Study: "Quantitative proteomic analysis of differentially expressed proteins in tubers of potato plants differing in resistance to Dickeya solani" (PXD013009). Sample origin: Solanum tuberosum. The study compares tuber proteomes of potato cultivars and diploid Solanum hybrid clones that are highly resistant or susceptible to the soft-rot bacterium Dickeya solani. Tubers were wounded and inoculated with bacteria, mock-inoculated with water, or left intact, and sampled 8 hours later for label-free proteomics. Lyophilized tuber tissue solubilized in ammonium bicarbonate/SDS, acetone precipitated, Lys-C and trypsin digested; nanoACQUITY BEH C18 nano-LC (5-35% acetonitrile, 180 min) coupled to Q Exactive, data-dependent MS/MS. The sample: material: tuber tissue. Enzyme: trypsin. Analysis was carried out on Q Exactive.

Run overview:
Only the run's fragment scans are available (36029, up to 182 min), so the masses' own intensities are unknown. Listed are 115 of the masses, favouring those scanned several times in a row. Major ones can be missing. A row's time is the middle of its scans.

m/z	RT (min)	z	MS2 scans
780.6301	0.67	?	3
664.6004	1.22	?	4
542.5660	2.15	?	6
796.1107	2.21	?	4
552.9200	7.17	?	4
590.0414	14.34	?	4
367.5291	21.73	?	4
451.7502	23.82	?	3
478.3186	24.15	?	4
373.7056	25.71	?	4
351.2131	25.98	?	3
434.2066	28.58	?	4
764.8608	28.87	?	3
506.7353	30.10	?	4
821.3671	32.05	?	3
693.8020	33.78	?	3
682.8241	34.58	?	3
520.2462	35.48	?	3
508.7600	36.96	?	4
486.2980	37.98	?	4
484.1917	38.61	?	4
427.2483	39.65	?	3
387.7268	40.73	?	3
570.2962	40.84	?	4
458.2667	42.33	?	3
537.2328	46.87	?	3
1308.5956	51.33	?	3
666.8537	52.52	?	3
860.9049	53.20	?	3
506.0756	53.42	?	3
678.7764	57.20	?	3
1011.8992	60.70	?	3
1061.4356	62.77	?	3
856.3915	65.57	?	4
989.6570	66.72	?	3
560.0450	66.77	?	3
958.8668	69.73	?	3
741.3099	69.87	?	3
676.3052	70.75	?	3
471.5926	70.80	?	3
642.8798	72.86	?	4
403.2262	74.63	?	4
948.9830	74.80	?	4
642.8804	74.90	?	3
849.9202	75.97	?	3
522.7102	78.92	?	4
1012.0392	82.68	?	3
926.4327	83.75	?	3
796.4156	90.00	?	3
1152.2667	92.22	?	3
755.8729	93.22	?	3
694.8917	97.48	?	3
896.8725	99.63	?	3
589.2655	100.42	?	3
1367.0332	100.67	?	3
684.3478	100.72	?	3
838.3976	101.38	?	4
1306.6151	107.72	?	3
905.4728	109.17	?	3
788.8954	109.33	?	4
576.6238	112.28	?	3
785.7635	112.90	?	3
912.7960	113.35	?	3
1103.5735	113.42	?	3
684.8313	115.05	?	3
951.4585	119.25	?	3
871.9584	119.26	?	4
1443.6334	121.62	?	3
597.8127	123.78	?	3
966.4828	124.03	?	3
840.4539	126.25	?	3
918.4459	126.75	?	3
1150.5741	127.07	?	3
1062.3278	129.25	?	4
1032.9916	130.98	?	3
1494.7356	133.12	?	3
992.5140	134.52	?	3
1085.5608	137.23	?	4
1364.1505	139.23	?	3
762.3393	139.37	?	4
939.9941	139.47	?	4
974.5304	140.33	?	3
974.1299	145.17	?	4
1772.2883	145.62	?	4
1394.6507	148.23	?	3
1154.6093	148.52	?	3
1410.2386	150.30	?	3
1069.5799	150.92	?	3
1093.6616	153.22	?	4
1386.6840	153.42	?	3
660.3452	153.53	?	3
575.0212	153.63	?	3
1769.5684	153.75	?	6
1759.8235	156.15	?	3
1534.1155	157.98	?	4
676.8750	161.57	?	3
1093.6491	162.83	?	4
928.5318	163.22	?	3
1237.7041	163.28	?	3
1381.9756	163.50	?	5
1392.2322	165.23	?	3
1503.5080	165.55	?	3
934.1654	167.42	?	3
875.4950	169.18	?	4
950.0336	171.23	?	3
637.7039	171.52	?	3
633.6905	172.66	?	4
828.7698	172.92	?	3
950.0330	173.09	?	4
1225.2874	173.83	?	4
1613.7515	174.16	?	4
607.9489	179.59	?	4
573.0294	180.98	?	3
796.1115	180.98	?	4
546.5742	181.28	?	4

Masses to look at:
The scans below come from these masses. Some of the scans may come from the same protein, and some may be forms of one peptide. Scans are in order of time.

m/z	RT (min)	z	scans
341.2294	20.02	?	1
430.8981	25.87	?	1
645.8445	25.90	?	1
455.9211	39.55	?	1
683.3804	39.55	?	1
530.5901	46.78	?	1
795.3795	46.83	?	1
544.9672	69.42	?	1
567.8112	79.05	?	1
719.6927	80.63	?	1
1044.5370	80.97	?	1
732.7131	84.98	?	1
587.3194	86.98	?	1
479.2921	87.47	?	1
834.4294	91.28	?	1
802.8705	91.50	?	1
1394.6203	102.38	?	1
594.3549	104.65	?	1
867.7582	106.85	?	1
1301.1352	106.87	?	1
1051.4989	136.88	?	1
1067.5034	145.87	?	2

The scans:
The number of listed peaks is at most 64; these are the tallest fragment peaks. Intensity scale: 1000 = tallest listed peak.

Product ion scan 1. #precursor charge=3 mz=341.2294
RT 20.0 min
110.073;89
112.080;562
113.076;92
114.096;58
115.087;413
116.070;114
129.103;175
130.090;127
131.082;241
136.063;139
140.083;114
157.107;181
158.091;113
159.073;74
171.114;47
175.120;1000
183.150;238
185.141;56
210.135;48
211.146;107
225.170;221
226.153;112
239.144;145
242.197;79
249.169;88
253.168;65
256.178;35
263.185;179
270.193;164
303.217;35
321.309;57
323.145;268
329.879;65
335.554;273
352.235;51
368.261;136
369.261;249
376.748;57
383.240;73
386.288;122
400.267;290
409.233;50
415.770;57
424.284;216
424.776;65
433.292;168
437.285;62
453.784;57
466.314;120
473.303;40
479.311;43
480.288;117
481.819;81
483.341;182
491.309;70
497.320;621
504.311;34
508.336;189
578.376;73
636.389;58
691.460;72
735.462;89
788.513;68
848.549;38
Suggested sequence: RIVRPPKR
Probability: 0.99
Protein: 40S ribosomal protein S7 (KY290_019109, A0ABQ7VGD4)
Fragment assignments:
ion	m/z
y1-H2O	157.107
y1-NH3	158.091
y1	175.120
a2	242.197
b2-NH3	253.168
int. VR	256.178
b4(2+)	263.185
b2	270.193
y2	303.217
precursor-NH3(3+)	335.554
b3-NH3	352.235
b3	369.261
y6(2+)	376.748
y3-NH3	383.240
y3	400.267
b7-NH3(2+)	415.770
b7(2+)	424.284
y7-NH3(2+)	424.776
y7(2+)	433.292
int. IVRP	466.314
y4-H2O	479.311
y4	497.320
b4-NH3	508.336
y5-NH3	636.389
y6-NH3	735.462
y7-NH3	848.549

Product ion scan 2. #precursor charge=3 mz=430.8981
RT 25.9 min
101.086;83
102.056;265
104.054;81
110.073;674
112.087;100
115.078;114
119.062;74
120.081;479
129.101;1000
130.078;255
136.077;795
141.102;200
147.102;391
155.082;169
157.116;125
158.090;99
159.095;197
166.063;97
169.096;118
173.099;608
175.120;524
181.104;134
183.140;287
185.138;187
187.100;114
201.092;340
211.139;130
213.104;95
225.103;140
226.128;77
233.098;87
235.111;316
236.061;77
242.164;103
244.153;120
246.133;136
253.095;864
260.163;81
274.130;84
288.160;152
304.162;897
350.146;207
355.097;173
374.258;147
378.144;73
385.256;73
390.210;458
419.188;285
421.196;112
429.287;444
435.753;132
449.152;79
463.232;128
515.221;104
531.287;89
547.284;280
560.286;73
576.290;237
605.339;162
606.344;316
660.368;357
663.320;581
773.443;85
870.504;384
Suggested sequence: APHDPILKDER
Probability: 0.99
Protein: adenine phosphoribosyltransferase (KY290_023605, A0ABQ7V7P3)
Fragment assignments:
ion	m/z
E immonium	102.056
H immonium	110.073
R-NH3 immonium	112.087
a2	141.102
y1-NH3	158.090
b2	169.096
y1	175.120
y3-H2O(2+)	201.092
y2	304.162
int. PHD	350.146
y3	419.188
y7(2+)	435.753
int. HDPI	463.232
y4	547.284
int. PHDPI	560.286
y5	660.368
y6	773.443
y7	870.504

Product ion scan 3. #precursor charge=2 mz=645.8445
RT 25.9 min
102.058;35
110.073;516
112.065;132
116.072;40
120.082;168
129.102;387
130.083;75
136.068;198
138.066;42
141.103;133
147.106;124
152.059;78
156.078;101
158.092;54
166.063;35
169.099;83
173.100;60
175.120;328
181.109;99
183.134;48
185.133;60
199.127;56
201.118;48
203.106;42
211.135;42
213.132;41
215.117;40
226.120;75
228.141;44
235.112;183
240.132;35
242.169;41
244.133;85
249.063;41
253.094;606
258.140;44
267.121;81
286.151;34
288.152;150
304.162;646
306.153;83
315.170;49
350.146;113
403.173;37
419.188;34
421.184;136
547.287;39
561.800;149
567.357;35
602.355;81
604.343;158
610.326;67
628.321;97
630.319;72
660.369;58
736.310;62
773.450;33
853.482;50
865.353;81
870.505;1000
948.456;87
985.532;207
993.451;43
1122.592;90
Same neutral mass as scan 2, at another charge and at about the same time. Shared peaks include scan 2's b2, y1, y2, y3, y4, y5, y6 and y7.
Suggested sequence: APHDPILKDER
Probability: 0.99
Protein: adenine phosphoribosyltransferase (KY290_023605, A0ABQ7V7P3)
Fragment assignments:
ion	m/z
H immonium	110.073
a2	141.103
y1-NH3	158.092
b2	169.099
y1	175.120
int. HD	253.094
y2-H2O	286.151
y2	304.162
b3	306.153
int. PHD	350.146
b4-H2O	403.173
y3	419.188
b4	421.184
y4	547.287
y9(2+)	561.800
y10(2+)	610.326
y5	660.369
y6	773.450
y7-NH3	853.482
y7	870.505
y8	985.532
y9	1122.592

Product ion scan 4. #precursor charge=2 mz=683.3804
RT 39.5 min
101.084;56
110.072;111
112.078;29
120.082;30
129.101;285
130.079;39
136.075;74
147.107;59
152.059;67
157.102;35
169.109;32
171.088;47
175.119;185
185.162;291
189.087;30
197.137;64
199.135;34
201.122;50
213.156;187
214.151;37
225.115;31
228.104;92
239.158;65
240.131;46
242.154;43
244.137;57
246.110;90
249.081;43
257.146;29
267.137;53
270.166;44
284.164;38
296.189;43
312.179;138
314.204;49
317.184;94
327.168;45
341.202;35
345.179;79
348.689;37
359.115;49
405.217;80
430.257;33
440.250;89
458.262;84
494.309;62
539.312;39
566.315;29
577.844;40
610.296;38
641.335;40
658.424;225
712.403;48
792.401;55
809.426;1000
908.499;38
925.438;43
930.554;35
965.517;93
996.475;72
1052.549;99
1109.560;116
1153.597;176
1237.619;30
Suggested sequence: LVTSGVPATVEHR
Probability: 0.99
Protein: Vacuolar protein sorting-associated protein 28 homolog (KY290_016558, A0ABQ7V8S6)
Fragment assignments:
ion	m/z
H immonium	110.072
y1	175.119
int. TS	189.087
int. VT	201.122
int. TSG	246.110
y2	312.179
b3	314.204
int. VTSG	345.179
y7(2+)	405.217
b5-H2O	440.250
b5	458.262
y5	641.335
y7-NH3	792.401
y7	809.426
y8	908.499
y9	965.517
y10	1052.549
y11	1153.597
Likely interfering peptide: KQLADSLYGTNR/2 at m/z 683.36, with y5 610.296, y8 925.438, y9 996.475, y10 1109.560, y11 1237.619

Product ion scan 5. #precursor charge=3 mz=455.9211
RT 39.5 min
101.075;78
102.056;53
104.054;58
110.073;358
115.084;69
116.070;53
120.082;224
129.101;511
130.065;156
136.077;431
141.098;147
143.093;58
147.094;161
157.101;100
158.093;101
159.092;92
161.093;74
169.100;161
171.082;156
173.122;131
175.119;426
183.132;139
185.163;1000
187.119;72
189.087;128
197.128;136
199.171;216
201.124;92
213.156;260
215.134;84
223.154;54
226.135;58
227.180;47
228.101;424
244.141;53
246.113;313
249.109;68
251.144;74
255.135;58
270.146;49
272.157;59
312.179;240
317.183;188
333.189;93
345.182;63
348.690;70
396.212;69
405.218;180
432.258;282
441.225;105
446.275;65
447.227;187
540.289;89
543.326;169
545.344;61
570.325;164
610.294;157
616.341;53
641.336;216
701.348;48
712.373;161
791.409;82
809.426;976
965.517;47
The same neutral mass as scan 4, in a different charge state and at about the same time. The peaks in common include that scan's y1, y2, y5, y7, y7(2+) and y9.
Suggested sequence: LVTSGVPATVEHR
Probability: 0.99
Protein: Vacuolar protein sorting-associated protein 28 homolog (KY290_016558, A0ABQ7V8S6)
Fragment assignments:
ion	m/z
E immonium	102.056
H immonium	110.073
y1-NH3	158.093
int. TS-CO	161.093
y1	175.119
a2	185.163
int. TS	189.087
int. VP	197.128
int. VT	201.124
int. PAT	270.146
y2	312.179
y7-H2O(2+)	396.212
y7(2+)	405.218
y3	441.225
y4	540.289
y5	641.336
y6	712.373
y7-H2O	791.409
y7	809.426
y9	965.517

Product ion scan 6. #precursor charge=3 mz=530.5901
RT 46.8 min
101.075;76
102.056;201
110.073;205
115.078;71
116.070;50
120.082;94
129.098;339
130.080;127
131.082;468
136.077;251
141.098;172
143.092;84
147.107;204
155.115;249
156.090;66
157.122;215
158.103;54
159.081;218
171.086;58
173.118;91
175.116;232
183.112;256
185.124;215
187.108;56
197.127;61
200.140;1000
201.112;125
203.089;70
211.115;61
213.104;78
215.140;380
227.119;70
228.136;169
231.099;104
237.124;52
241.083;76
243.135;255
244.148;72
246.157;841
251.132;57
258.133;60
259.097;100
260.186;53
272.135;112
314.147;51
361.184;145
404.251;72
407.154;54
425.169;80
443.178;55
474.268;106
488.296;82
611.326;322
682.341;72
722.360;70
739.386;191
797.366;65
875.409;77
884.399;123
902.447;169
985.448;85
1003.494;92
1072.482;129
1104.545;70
Suggested sequence: NIEETTYQHIDAR
Probability: 0.99
Protein: Sulfurtransferase (KY290_012452, A0ABQ7W3J6)
Fragment assignments:
ion	m/z
E immonium	102.056
H immonium	110.073
Y immonium	136.077
a2	200.140
b2	228.136
y2	246.157
y3	361.184
y4	474.268
y5	611.326
y6-NH3	722.360
y6	739.386
y7	902.447
y8	1003.494
y9	1104.545
Likely interfering peptide: SAIELSTSDYDKEK/3 at m/z 529.26, with y3 404.251, y5 682.341, y6 797.366, y7 884.399, y8 985.448, y9 1072.482

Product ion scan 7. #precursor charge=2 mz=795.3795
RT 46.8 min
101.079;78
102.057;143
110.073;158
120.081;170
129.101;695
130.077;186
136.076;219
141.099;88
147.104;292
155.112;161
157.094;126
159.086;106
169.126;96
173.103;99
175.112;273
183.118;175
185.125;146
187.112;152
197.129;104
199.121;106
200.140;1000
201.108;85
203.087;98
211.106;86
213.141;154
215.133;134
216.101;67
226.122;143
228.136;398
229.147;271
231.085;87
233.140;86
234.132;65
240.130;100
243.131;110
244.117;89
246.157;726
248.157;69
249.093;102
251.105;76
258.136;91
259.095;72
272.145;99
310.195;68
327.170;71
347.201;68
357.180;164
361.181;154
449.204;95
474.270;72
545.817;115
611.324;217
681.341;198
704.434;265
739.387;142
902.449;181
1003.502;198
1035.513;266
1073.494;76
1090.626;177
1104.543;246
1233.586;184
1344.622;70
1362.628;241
Same neutral mass as scan 6, in a different charge state and at about the same time. Shared peaks include scan 6's y2, y3, y4, y5, y6, y7, y8 and y9.
Suggested sequence: NIEETTYQHIDAR
Probability: 0.99
Protein: Sulfurtransferase (KY290_012452, A0ABQ7W3J6)
Fragment assignments:
ion	m/z
E immonium	102.057
H immonium	110.073
Y immonium	136.076
a2	200.140
b2-NH3	211.106
b2	228.136
y2	246.157
int. EE	259.095
b3	357.180
y3	361.181
y4	474.270
y5	611.324
y6	739.387
y7	902.449
y8	1003.502
y9	1104.543
y10	1233.586
b11	1344.622
y11	1362.628

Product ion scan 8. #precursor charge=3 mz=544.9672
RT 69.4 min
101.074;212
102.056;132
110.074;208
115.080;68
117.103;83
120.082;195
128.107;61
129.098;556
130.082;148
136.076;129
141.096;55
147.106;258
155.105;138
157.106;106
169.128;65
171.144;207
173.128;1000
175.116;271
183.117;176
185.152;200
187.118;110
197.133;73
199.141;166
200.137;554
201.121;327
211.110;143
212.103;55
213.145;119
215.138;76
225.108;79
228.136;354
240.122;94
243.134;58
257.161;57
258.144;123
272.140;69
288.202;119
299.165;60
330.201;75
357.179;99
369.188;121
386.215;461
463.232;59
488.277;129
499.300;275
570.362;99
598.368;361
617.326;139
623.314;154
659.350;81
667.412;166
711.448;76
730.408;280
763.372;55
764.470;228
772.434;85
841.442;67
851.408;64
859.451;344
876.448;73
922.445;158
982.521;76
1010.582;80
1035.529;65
Suggested sequence: VVEAHSPMAIVIPNR
Probability: 0.99
Protein: 4-coumarate--CoA ligase (KY290_012187, A0ABQ7W4X9)
Fragment assignments:
ion	m/z
E immonium	102.056
y1	175.116
b2	199.141
y3-NH3	369.188
y3	386.215
y4	499.300
y5	598.368
b6	623.314
y6	711.448
b8	851.408
b9	922.445
y9	1010.582
b10	1035.529

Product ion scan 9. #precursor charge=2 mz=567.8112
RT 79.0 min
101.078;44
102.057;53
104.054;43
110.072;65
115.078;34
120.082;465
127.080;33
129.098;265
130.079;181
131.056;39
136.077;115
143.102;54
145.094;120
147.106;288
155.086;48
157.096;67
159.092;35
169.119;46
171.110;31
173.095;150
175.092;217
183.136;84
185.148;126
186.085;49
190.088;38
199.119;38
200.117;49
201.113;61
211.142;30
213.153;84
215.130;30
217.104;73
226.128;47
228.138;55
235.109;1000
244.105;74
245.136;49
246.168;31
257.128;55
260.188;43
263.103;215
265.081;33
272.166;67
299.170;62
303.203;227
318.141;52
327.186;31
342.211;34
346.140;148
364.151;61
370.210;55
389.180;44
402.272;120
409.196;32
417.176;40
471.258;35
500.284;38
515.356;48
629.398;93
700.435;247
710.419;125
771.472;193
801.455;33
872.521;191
Suggested sequence: DFTAANLVGVK
Probability: 0.99
Protein: alpha-galactosidase (LOC102605217, M1AUJ1)
Fragment assignments:
ion	m/z
F immonium	120.082
int. VG	157.096
a2	235.109
b2	263.103
int. ANL	299.170
y3	303.203
y7-NH3(2+)	342.211
b3-H2O	346.140
b3	364.151
int. AANL	370.210
y4	402.272
b4-H2O	417.176
y5	515.356
y6	629.398
y7	700.435
y8	771.472
y9	872.521

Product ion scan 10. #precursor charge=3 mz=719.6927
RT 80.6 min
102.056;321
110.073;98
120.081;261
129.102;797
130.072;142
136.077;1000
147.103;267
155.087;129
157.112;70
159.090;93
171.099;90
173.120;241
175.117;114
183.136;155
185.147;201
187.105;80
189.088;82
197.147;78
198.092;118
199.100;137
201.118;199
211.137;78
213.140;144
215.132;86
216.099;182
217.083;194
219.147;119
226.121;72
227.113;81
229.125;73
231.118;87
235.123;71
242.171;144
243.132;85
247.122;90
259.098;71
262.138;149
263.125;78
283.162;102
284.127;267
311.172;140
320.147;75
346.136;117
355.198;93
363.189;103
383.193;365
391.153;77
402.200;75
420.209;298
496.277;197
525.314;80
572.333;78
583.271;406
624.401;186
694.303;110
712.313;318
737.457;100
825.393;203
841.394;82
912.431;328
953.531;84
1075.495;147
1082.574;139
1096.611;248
Suggested sequence: KLPGEVISEEYSLEYGTDK
Probability: 0.99
Protein: adenine phosphoribosyltransferase (KY290_023605, A0ABQ7V7P3)
Fragment assignments:
ion	m/z
E immonium	102.056
y1-H2O	129.102
Y immonium	136.077
y2	262.138
int. PGE	284.127
y3	363.189
int. PGEV	383.193
y4-H2O	402.200
y4	420.209
int. PGEVI	496.277
y5	583.271
y6-H2O	694.303
y6	712.313
b7	737.457
y7	825.393
y8	912.431
b9	953.531
y9	1075.495
b10	1082.574

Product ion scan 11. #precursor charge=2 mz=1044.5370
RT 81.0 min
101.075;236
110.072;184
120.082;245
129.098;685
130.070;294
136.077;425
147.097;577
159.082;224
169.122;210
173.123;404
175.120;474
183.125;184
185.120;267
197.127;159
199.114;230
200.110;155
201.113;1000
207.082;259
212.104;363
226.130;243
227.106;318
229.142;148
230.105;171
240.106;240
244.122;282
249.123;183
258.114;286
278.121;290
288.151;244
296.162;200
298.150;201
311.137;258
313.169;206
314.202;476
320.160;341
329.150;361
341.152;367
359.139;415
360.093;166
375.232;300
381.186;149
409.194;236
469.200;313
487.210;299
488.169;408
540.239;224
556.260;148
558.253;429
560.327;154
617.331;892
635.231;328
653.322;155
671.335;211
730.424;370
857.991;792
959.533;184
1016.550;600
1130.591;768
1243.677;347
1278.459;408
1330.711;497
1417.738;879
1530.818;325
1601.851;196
Suggested sequence: ASAEQALSSLNGTQLGGQSIR
Probability: 0.99
Protein: RRM domain-containing protein (KY290_032390, A0ABQ7UC13)
Fragment assignments:
ion	m/z
y1	175.120
b3-H2O	212.104
b4-H2O	341.152
y3	375.232
b5-H2O	469.200
b5	487.210
b6-H2O	540.239
b6	558.253
y6	617.331
b7-H2O	653.322
b7	671.335
y7	730.424
y9	959.533
y10	1016.550
y11	1130.591
y12	1243.677
y13	1330.711
y14	1417.738
y15	1530.818
y16	1601.851

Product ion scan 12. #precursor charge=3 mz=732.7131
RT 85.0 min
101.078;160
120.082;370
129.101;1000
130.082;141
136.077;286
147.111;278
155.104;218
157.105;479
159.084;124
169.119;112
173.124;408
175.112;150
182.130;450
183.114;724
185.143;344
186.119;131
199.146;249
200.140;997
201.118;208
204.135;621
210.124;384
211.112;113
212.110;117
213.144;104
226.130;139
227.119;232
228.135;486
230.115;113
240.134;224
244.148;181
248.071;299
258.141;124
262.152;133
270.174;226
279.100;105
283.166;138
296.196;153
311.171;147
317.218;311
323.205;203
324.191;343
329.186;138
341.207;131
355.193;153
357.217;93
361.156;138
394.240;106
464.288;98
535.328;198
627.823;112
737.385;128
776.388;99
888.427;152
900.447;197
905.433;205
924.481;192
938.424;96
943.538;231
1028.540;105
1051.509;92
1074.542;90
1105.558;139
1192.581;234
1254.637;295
Suggested sequence: QVIAGTVASDPEKYSDAFLGK
Probability: 0.99
Protein: Ubiquitin thioesterase OTU (KY290_032397, A0ABQ7UCL1)
Fragment assignments:
ion	m/z
F immonium	120.082
y1-H2O	129.101
Y immonium	136.077
y1	147.111
a2	200.140
y2	204.135
b2-H2O	210.124
b2	228.135
int. AGT	230.115
y3	317.218
b3-H2O	323.205
b3-NH3	324.191
b4-H2O	394.240
y4	464.288
y5	535.328
y11(2+)	627.823
y7	737.385
y8	900.447
b10-H2O	924.481
y9	1028.540
y11	1254.637

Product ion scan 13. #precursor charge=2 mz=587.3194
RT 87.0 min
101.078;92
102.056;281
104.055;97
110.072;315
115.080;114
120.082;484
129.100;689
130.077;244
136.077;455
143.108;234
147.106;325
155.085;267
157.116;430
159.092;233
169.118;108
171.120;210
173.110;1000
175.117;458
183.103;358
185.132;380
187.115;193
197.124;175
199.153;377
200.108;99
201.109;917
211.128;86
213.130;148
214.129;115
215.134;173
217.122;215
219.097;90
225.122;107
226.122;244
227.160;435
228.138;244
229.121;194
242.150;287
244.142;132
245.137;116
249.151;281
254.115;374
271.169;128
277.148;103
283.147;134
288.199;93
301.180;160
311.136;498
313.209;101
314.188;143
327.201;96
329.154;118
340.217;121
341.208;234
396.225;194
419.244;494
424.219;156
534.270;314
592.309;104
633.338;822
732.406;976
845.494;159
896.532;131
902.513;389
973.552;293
Suggested sequence: EAAGLVVDMIR
Probability: 0.99
Protein: RuvB-like helicase (KY290_030130, A0ABQ7UNW5)
Fragment assignments:
ion	m/z
a1	102.056
M immonium	104.055
y1	175.117
int. AGL	242.150
b3-H2O	254.115
b4-H2O	311.136
y3	419.244
b5-H2O	424.219
y4	534.270
y5	633.338
y6	732.406
y7	845.494
y8	902.513
y9	973.552

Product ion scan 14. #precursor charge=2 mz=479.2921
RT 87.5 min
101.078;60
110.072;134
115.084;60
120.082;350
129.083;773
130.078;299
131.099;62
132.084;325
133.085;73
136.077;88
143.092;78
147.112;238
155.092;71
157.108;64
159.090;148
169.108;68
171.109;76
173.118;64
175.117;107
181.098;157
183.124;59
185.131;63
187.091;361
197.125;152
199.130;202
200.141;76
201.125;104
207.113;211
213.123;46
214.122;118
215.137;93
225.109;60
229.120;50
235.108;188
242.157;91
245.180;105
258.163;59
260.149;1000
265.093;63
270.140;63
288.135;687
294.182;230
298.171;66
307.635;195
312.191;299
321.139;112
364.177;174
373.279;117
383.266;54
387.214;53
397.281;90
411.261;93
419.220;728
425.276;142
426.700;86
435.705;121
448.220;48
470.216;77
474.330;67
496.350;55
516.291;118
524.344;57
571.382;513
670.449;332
Suggested sequence: TWVPTLLK
Probability: 0.95
Protein: Fatty acid hydroperoxide lyase (hpl, Q93X18)
Fragment assignments:
ion	m/z
y1	147.112
W immonium	159.090
b2	288.135
y3	373.279
y4	474.330
y5	571.382
y6	670.449

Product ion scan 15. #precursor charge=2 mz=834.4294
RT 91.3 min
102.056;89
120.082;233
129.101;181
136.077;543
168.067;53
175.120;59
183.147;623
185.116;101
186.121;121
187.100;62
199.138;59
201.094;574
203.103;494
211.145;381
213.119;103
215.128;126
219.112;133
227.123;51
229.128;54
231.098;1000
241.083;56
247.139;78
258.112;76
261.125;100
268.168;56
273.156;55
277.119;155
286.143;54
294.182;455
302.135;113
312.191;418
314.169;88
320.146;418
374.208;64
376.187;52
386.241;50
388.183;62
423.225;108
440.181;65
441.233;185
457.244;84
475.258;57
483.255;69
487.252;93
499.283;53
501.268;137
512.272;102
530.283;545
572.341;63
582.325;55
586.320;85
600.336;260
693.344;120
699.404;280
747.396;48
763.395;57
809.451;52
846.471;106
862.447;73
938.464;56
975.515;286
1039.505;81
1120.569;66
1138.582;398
Suggested sequence: LSGKDVVFEYPITEA
Probability: 0.99
Protein: 40S ribosomal protein S7 (KY290_019109, A0ABQ7VGD4)
Fragment assignments:
ion	m/z
E immonium	102.056
F immonium	120.082
Y immonium	136.077
int. SGK	273.156
int. PIT-H2O	294.182
y3-H2O	302.135
int. PIT	312.191
y3	320.146
int. YPI	374.208
int. VFE	376.187
b4	386.241
int. SGKD	388.183
int. FEY	440.181
int. PITE	441.233
int. VVFE	475.258
b5-H2O	483.255
b5	501.268
y5-H2O	512.272
y5	530.283
a6	572.341
b6-H2O	582.325
b6	600.336
y6	693.344
b7	699.404
b8	846.471
b9	975.515
b10-H2O	1120.569
b10	1138.582

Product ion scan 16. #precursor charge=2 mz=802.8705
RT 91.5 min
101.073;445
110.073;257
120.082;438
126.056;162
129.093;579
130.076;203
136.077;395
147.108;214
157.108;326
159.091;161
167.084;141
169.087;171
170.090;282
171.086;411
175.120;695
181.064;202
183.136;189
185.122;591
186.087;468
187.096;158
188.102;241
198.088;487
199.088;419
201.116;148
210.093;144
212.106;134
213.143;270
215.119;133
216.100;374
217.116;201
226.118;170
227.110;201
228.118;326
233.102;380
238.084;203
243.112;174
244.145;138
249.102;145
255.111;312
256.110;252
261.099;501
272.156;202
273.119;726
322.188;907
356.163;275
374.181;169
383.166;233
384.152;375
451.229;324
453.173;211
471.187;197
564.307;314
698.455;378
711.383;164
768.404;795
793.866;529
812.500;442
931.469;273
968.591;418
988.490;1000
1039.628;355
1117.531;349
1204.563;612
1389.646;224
Suggested sequence: QSGQSEGYGFLEFR
Probability: 0.99
Protein: RRM domain-containing protein (KY290_032390, A0ABQ7UC13)
Fragment assignments:
ion	m/z
a1	101.073
F immonium	120.082
Y immonium	136.077
y1-H2O	157.108
y1	175.120
int. GQ	186.087
a2	188.102
b2-H2O	198.088
b2	216.100
b3-H2O	255.111
b3	273.119
y2	322.188
b4-H2O	383.166
b4-NH3	384.152
y3	451.229
b5-NH3	471.187
y5	711.383
y6	768.404
precursor-H2O(2+)	793.866
y7	931.469
y8	988.490
y9	1117.531
y10	1204.563
y12	1389.646

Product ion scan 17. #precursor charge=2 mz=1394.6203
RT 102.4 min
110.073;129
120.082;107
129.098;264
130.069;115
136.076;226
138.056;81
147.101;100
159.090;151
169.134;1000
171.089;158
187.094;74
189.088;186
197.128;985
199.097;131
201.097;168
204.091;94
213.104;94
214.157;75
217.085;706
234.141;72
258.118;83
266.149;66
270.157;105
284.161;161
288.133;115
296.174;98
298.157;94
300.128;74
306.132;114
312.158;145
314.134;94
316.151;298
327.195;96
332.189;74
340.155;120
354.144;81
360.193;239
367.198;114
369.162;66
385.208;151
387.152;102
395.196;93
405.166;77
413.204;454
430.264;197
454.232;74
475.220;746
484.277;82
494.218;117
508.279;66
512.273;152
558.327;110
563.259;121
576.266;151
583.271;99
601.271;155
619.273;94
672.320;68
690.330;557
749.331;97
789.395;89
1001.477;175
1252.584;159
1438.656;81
Suggested sequence: TDVPVYDGSWTEWGGHPDVPVSTSEA
Probability: 0.90
Protein: Sulfurtransferase (KY290_012452, A0ABQ7W3J6)
Fragment assignments:
ion	m/z
H immonium	110.073
Y immonium	136.076
W immonium	159.090
a2	189.088
b2	217.085
int. PVS-H2O	266.149
int. PVS	284.161
y3	306.132
int. DVP	312.158
b3	316.151
int. PVY	360.193
a4	385.208
b4-H2O	395.196
int. STSE	405.166
b4	413.204
int. PVYD	475.220
a5	484.277
y5	494.218
int. PDVPV	508.279
b5	512.273
int. PVYDGS	619.273
y7-H2O	672.320
y7	690.330
y8	789.395
y10	1001.477
y13	1252.584
y14	1438.656

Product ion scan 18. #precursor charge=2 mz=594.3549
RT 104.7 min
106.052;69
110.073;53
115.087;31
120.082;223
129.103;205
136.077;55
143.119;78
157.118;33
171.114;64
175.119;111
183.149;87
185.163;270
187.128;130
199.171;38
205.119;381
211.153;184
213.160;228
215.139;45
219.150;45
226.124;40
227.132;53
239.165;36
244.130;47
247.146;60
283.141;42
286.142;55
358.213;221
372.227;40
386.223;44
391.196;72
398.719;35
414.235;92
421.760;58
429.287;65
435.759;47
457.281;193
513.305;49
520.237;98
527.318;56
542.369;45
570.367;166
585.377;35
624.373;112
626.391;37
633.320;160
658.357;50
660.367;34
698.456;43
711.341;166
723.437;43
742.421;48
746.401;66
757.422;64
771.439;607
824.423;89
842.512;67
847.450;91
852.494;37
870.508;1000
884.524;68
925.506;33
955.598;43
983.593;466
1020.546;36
Suggested sequence: LGDKPLFVLVS
Probability: 0.99
Protein: adenine phosphoribosyltransferase (KY290_023605, A0ABQ7V7P3)
Fragment assignments:
ion	m/z
y1	106.052
F immonium	120.082
a2	143.119
b2	171.114
int. VL-CO	185.163
y2	205.119
int. VL	213.160
int. DK	244.130
b5-H2O(2+)	247.146
b3	286.142
int. PLF	358.213
b7(2+)	386.223
b4	414.235
b8(2+)	435.759
int. PLFV	457.281
int. PLFVL	570.367
b6	624.373
b7	771.439
a8	842.512
b8-H2O	852.494
b8	870.508
a9	955.598
b9	983.593
Likely interfering peptide: GPVREGDILTLLESER/3 at m/z 595.32, with y1 175.119, y3 391.196, y4 520.237, y5 633.320, b7 711.341, y6 746.401, b8 824.423, y7 847.450

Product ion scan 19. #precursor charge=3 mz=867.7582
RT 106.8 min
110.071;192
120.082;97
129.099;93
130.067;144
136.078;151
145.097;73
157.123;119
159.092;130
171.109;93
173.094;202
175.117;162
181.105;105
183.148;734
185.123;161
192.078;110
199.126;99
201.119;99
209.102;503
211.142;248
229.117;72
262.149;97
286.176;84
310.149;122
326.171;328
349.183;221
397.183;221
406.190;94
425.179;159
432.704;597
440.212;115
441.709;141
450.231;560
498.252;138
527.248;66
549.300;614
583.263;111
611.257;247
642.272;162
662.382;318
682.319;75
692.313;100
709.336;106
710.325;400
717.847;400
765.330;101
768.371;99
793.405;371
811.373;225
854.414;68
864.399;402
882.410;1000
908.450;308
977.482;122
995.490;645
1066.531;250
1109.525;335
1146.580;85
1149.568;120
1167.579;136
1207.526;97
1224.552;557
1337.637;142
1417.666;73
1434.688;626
Suggested sequence: AHTDWVTAIATPIDNSDMIVTSSR
Probability: 0.98
Protein: Guanine nucleotide-binding protein subunit beta-like protein (KY290_012181, A0ABQ7W2R8)
Fragment assignments:
ion	m/z
H immonium	110.071
int. TA-CO	145.097
W immonium	159.092
int. TA	173.094
y1	175.117
int. PI-CO	183.148
b2	209.102
int. PI	211.142
int. ID	229.117
y2	262.149
int. TAI	286.176
b3	310.149
int. PID	326.171
y3	349.183
b7-H2O(2+)	397.183
b7(2+)	406.190
b4	425.179
b8-H2O(2+)	432.704
int. PIDN	440.212
b8(2+)	441.709
y4	450.231
b9(2+)	498.252
int. PIDNS	527.248
y5	549.300
a5	583.263
b5	611.257
int. PIDNSD	642.272
y6	662.382
b6-H2O	692.313
y13-NH3(2+)	709.336
b6	710.325
y13(2+)	717.847
y14(2+)	768.371
b7	811.373
a8	854.414
b8-H2O	864.399
b8	882.410
y8	908.450
b9-H2O	977.482
b9	995.490
b10	1066.531
y10	1109.525
b11-H2O	1149.568
b11	1167.579
y11-NH3	1207.526
y11	1224.552
y12	1337.637
y13-NH3	1417.666
y13	1434.688

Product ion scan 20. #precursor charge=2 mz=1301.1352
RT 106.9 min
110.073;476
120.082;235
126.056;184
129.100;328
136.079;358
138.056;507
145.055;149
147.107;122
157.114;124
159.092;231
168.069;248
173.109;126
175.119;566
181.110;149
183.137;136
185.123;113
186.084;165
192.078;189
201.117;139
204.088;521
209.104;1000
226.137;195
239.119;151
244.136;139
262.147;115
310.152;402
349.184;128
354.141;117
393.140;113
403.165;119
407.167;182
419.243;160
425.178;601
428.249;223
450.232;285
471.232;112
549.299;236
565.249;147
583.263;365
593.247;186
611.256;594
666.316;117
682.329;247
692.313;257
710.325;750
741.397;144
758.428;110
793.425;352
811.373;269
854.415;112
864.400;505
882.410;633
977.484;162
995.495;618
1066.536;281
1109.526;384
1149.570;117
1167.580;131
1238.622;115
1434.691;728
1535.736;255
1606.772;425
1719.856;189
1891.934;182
The same neutral mass as scan 19, in a different charge state and at about the same time. The peaks in common include scan 19's b10, b11, y1, y3, y4, y5, y10 and y13.
Suggested sequence: AHTDWVTAIATPIDNSDMIVTSSR
Probability: 0.99
Protein: Guanine nucleotide-binding protein subunit beta-like protein (KY290_012181, A0ABQ7W2R8)
Fragment assignments:
ion	m/z
H immonium	110.073
W immonium	159.092
y1	175.119
a2	181.110
b2	209.104
b3	310.152
y3	349.184
int. HTD	354.141
b4-H2O	407.167
b4	425.178
y4	450.232
y5	549.299
a5	583.263
b5-H2O	593.247
b5	611.256
a6	682.329
b6-H2O	692.313
b6	710.325
y7	793.425
b7	811.373
a8	854.415
b8-H2O	864.400
b8	882.410
b9-H2O	977.484
b9	995.495
b10	1066.536
y10	1109.526
b11-H2O	1149.570
b11	1167.580
y13	1434.691
y14	1535.736
b15	1606.772
y16	1719.856
y18	1891.934

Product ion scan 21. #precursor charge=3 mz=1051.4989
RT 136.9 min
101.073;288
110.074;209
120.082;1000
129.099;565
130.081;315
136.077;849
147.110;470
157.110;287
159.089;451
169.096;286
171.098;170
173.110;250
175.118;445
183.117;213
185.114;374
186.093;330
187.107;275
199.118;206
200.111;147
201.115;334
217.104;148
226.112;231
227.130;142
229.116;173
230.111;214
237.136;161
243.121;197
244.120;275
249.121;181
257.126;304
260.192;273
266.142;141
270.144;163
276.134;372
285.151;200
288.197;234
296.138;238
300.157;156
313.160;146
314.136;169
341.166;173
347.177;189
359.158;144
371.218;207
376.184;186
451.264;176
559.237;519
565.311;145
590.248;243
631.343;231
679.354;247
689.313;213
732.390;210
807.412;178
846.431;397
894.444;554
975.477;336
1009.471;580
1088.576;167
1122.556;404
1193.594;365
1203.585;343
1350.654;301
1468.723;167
Suggested sequence: DKDAEPSEFEVSVGQALFDLENTNQELK
Probability: 0.90
Protein: 40S ribosomal protein S7 (KY290_019109, A0ABQ7VGD4)
Fragment assignments:
ion	m/z
F immonium	120.082
y1	147.110
int. GQA	257.126
int. EPS	314.136
b3	359.158
int. FEV	376.184
b5	559.237
int. PSEFE	590.248
y5	631.343
int. PSEFEV	689.313
y6	732.390
y7	846.431
y8	975.477
y10	1203.585
y11	1350.654

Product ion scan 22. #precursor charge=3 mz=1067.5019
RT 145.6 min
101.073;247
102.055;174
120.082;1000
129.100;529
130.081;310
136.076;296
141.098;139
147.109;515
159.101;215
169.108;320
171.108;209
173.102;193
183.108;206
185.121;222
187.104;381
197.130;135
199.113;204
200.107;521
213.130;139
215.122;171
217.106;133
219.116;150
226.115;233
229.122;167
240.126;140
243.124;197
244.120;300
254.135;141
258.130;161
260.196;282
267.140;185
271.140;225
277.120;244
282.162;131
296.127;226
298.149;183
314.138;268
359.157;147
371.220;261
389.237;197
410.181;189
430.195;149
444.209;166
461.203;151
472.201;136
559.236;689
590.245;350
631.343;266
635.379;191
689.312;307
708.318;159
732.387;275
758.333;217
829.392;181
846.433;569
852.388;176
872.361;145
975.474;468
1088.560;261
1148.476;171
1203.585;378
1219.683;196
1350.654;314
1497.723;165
Suggested sequence: DKDAEPSEFEVSVAQAFFDLENTNQELK
Probability: 0.99
Protein: a variant or close relative of 40S ribosomal protein S7 (KY290_019109, A0ABQ7VGD4)
Fragment assignments:
ion	m/z
E immonium	102.055
F immonium	120.082
y2	260.196
int. AQA	271.140
b3	359.157
y3	389.237
b4	430.195
int. KDAE	444.209
int. PSEF	461.203
int. DLEN	472.201
b5	559.236
int. PSEFE	590.245
y5	631.343
int. PSEFEV	689.312
b13-H2O(2+)	708.318
y6	732.387
y7	846.433
b16(2+)	852.388
b8	872.361
y8	975.474
y9	1088.560
b10	1148.476
y10	1203.585
y11	1350.654
y12	1497.723

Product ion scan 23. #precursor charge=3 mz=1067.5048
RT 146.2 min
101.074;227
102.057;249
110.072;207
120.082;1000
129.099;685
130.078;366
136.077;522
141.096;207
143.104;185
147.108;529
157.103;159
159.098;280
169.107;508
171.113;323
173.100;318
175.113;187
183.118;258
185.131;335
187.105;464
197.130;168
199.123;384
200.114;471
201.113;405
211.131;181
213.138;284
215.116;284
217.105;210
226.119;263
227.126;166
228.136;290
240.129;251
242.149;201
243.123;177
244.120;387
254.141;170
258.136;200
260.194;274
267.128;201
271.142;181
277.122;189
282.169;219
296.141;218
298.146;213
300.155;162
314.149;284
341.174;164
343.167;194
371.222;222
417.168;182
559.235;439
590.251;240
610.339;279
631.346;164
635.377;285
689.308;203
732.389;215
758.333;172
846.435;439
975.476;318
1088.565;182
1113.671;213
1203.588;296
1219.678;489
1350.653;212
Same precursor as scan 22. Shared peaks include that scan's y2, y5, y6, y7, y8, y9, y10 and y11.
Suggested sequence: DKDAEPSEFEVSVAQAFFDLENTNQELK
Probability: 0.90
Protein: a variant or close relative of 40S ribosomal protein S7 (KY290_019109, A0ABQ7VGD4)
Fragment assignments:
ion	m/z
F immonium	120.082
b2-H2O	226.119
y2	260.194
int. AQA	271.142
b5	559.235
y5	631.346
y6	732.389
y7	846.435
y8	975.476
y9	1088.565
y10	1203.588
y11	1350.653

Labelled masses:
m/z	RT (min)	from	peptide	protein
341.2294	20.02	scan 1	RIVRPPKR	40S ribosomal protein S7 (A0ABQ7VGD4)
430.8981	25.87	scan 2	APHDPILKDER	adenine phosphoribosyltransferase (A0ABQ7V7P3)
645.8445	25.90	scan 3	APHDPILKDER	adenine phosphoribosyltransferase (A0ABQ7V7P3)
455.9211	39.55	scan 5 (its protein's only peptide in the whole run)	LVTSGVPATVEHR	Vacuolar protein sorting-associated protein 28 homolog (A0ABQ7V8S6) (rests on one peptide)
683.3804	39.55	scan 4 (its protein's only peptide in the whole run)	LVTSGVPATVEHR	Vacuolar protein sorting-associated protein 28 homolog (A0ABQ7V8S6) (rests on one peptide)
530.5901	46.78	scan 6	NIEETTYQHIDAR	Sulfurtransferase (A0ABQ7W3J6)
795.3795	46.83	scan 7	NIEETTYQHIDAR	Sulfurtransferase (A0ABQ7W3J6)
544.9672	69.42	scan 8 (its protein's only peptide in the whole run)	VVEAHSPMAIVIPNR	4-coumarate--CoA ligase (A0ABQ7W4X9) (rests on one peptide)
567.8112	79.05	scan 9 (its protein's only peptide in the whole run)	DFTAANLVGVK	alpha-galactosidase (M1AUJ1) (rests on one peptide)
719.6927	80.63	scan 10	KLPGEVISEEYSLEYGTDK	adenine phosphoribosyltransferase (A0ABQ7V7P3)
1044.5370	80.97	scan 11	ASAEQALSSLNGTQLGGQSIR	RRM domain-containing protein (A0ABQ7UC13)
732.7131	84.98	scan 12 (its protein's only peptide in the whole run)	QVIAGTVASDPEKYSDAFLGK	Ubiquitin thioesterase OTU (A0ABQ7UCL1) (rests on one peptide)
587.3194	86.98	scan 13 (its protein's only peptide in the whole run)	EAAGLVVDMIR	RuvB-like helicase (A0ABQ7UNW5) (rests on one peptide)
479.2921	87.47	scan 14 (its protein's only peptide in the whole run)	TWVPTLLK	hpl (rests on one peptide)
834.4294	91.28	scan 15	LSGKDVVFEYPITEA	40S ribosomal protein S7 (A0ABQ7VGD4)
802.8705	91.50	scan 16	QSGQSEGYGFLEFR	RRM domain-containing protein (A0ABQ7UC13)
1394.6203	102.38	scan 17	TDVPVYDGSWTEWGGHPDVPVSTSEA	Sulfurtransferase (A0ABQ7W3J6)
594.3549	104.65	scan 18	LGDKPLFVLVS	adenine phosphoribosyltransferase (A0ABQ7V7P3)
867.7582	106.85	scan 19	AHTDWVTAIATPIDNSDMIVTSSR	Guanine nucleotide-binding protein subunit beta-like protein (A0ABQ7W2R8)
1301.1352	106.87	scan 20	AHTDWVTAIATPIDNSDMIVTSSR	Guanine nucleotide-binding protein subunit beta-like protein (A0ABQ7W2R8)
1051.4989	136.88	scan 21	DKDAEPSEFEVSVGQALFDLENTNQELK	40S ribosomal protein S7 (A0ABQ7VGD4)
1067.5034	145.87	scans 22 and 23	DKDAEPSEFEVSVAQAFFDLENTNQELK	a variant or close relative of 40S ribosomal protein S7 (A0ABQ7VGD4)

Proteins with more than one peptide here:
- Scans 1, 15, 21, 22 and 23: 4 peptides of 40S ribosomal protein S7 (KY290_019109, A0ABQ7VGD4) or of its close relatives.
- Scans 2, 3, 10 and 18: 3 peptides of adenine phosphoribosyltransferase (KY290_023605, A0ABQ7V7P3). These scans cover residues 88-98, 181-199 and 258-268 of its 268 residues.
- Scans 6, 7 and 17: 2 peptides of Sulfurtransferase (KY290_012452, A0ABQ7W3J6). These scans cover residues 258-270 and 353-378 of its 378 residues.
- Scans 11 and 16: 2 peptides of RRM domain-containing protein (KY290_032390, A0ABQ7UC13). These scans cover residues 121-134 and 329-349 of its 415 residues.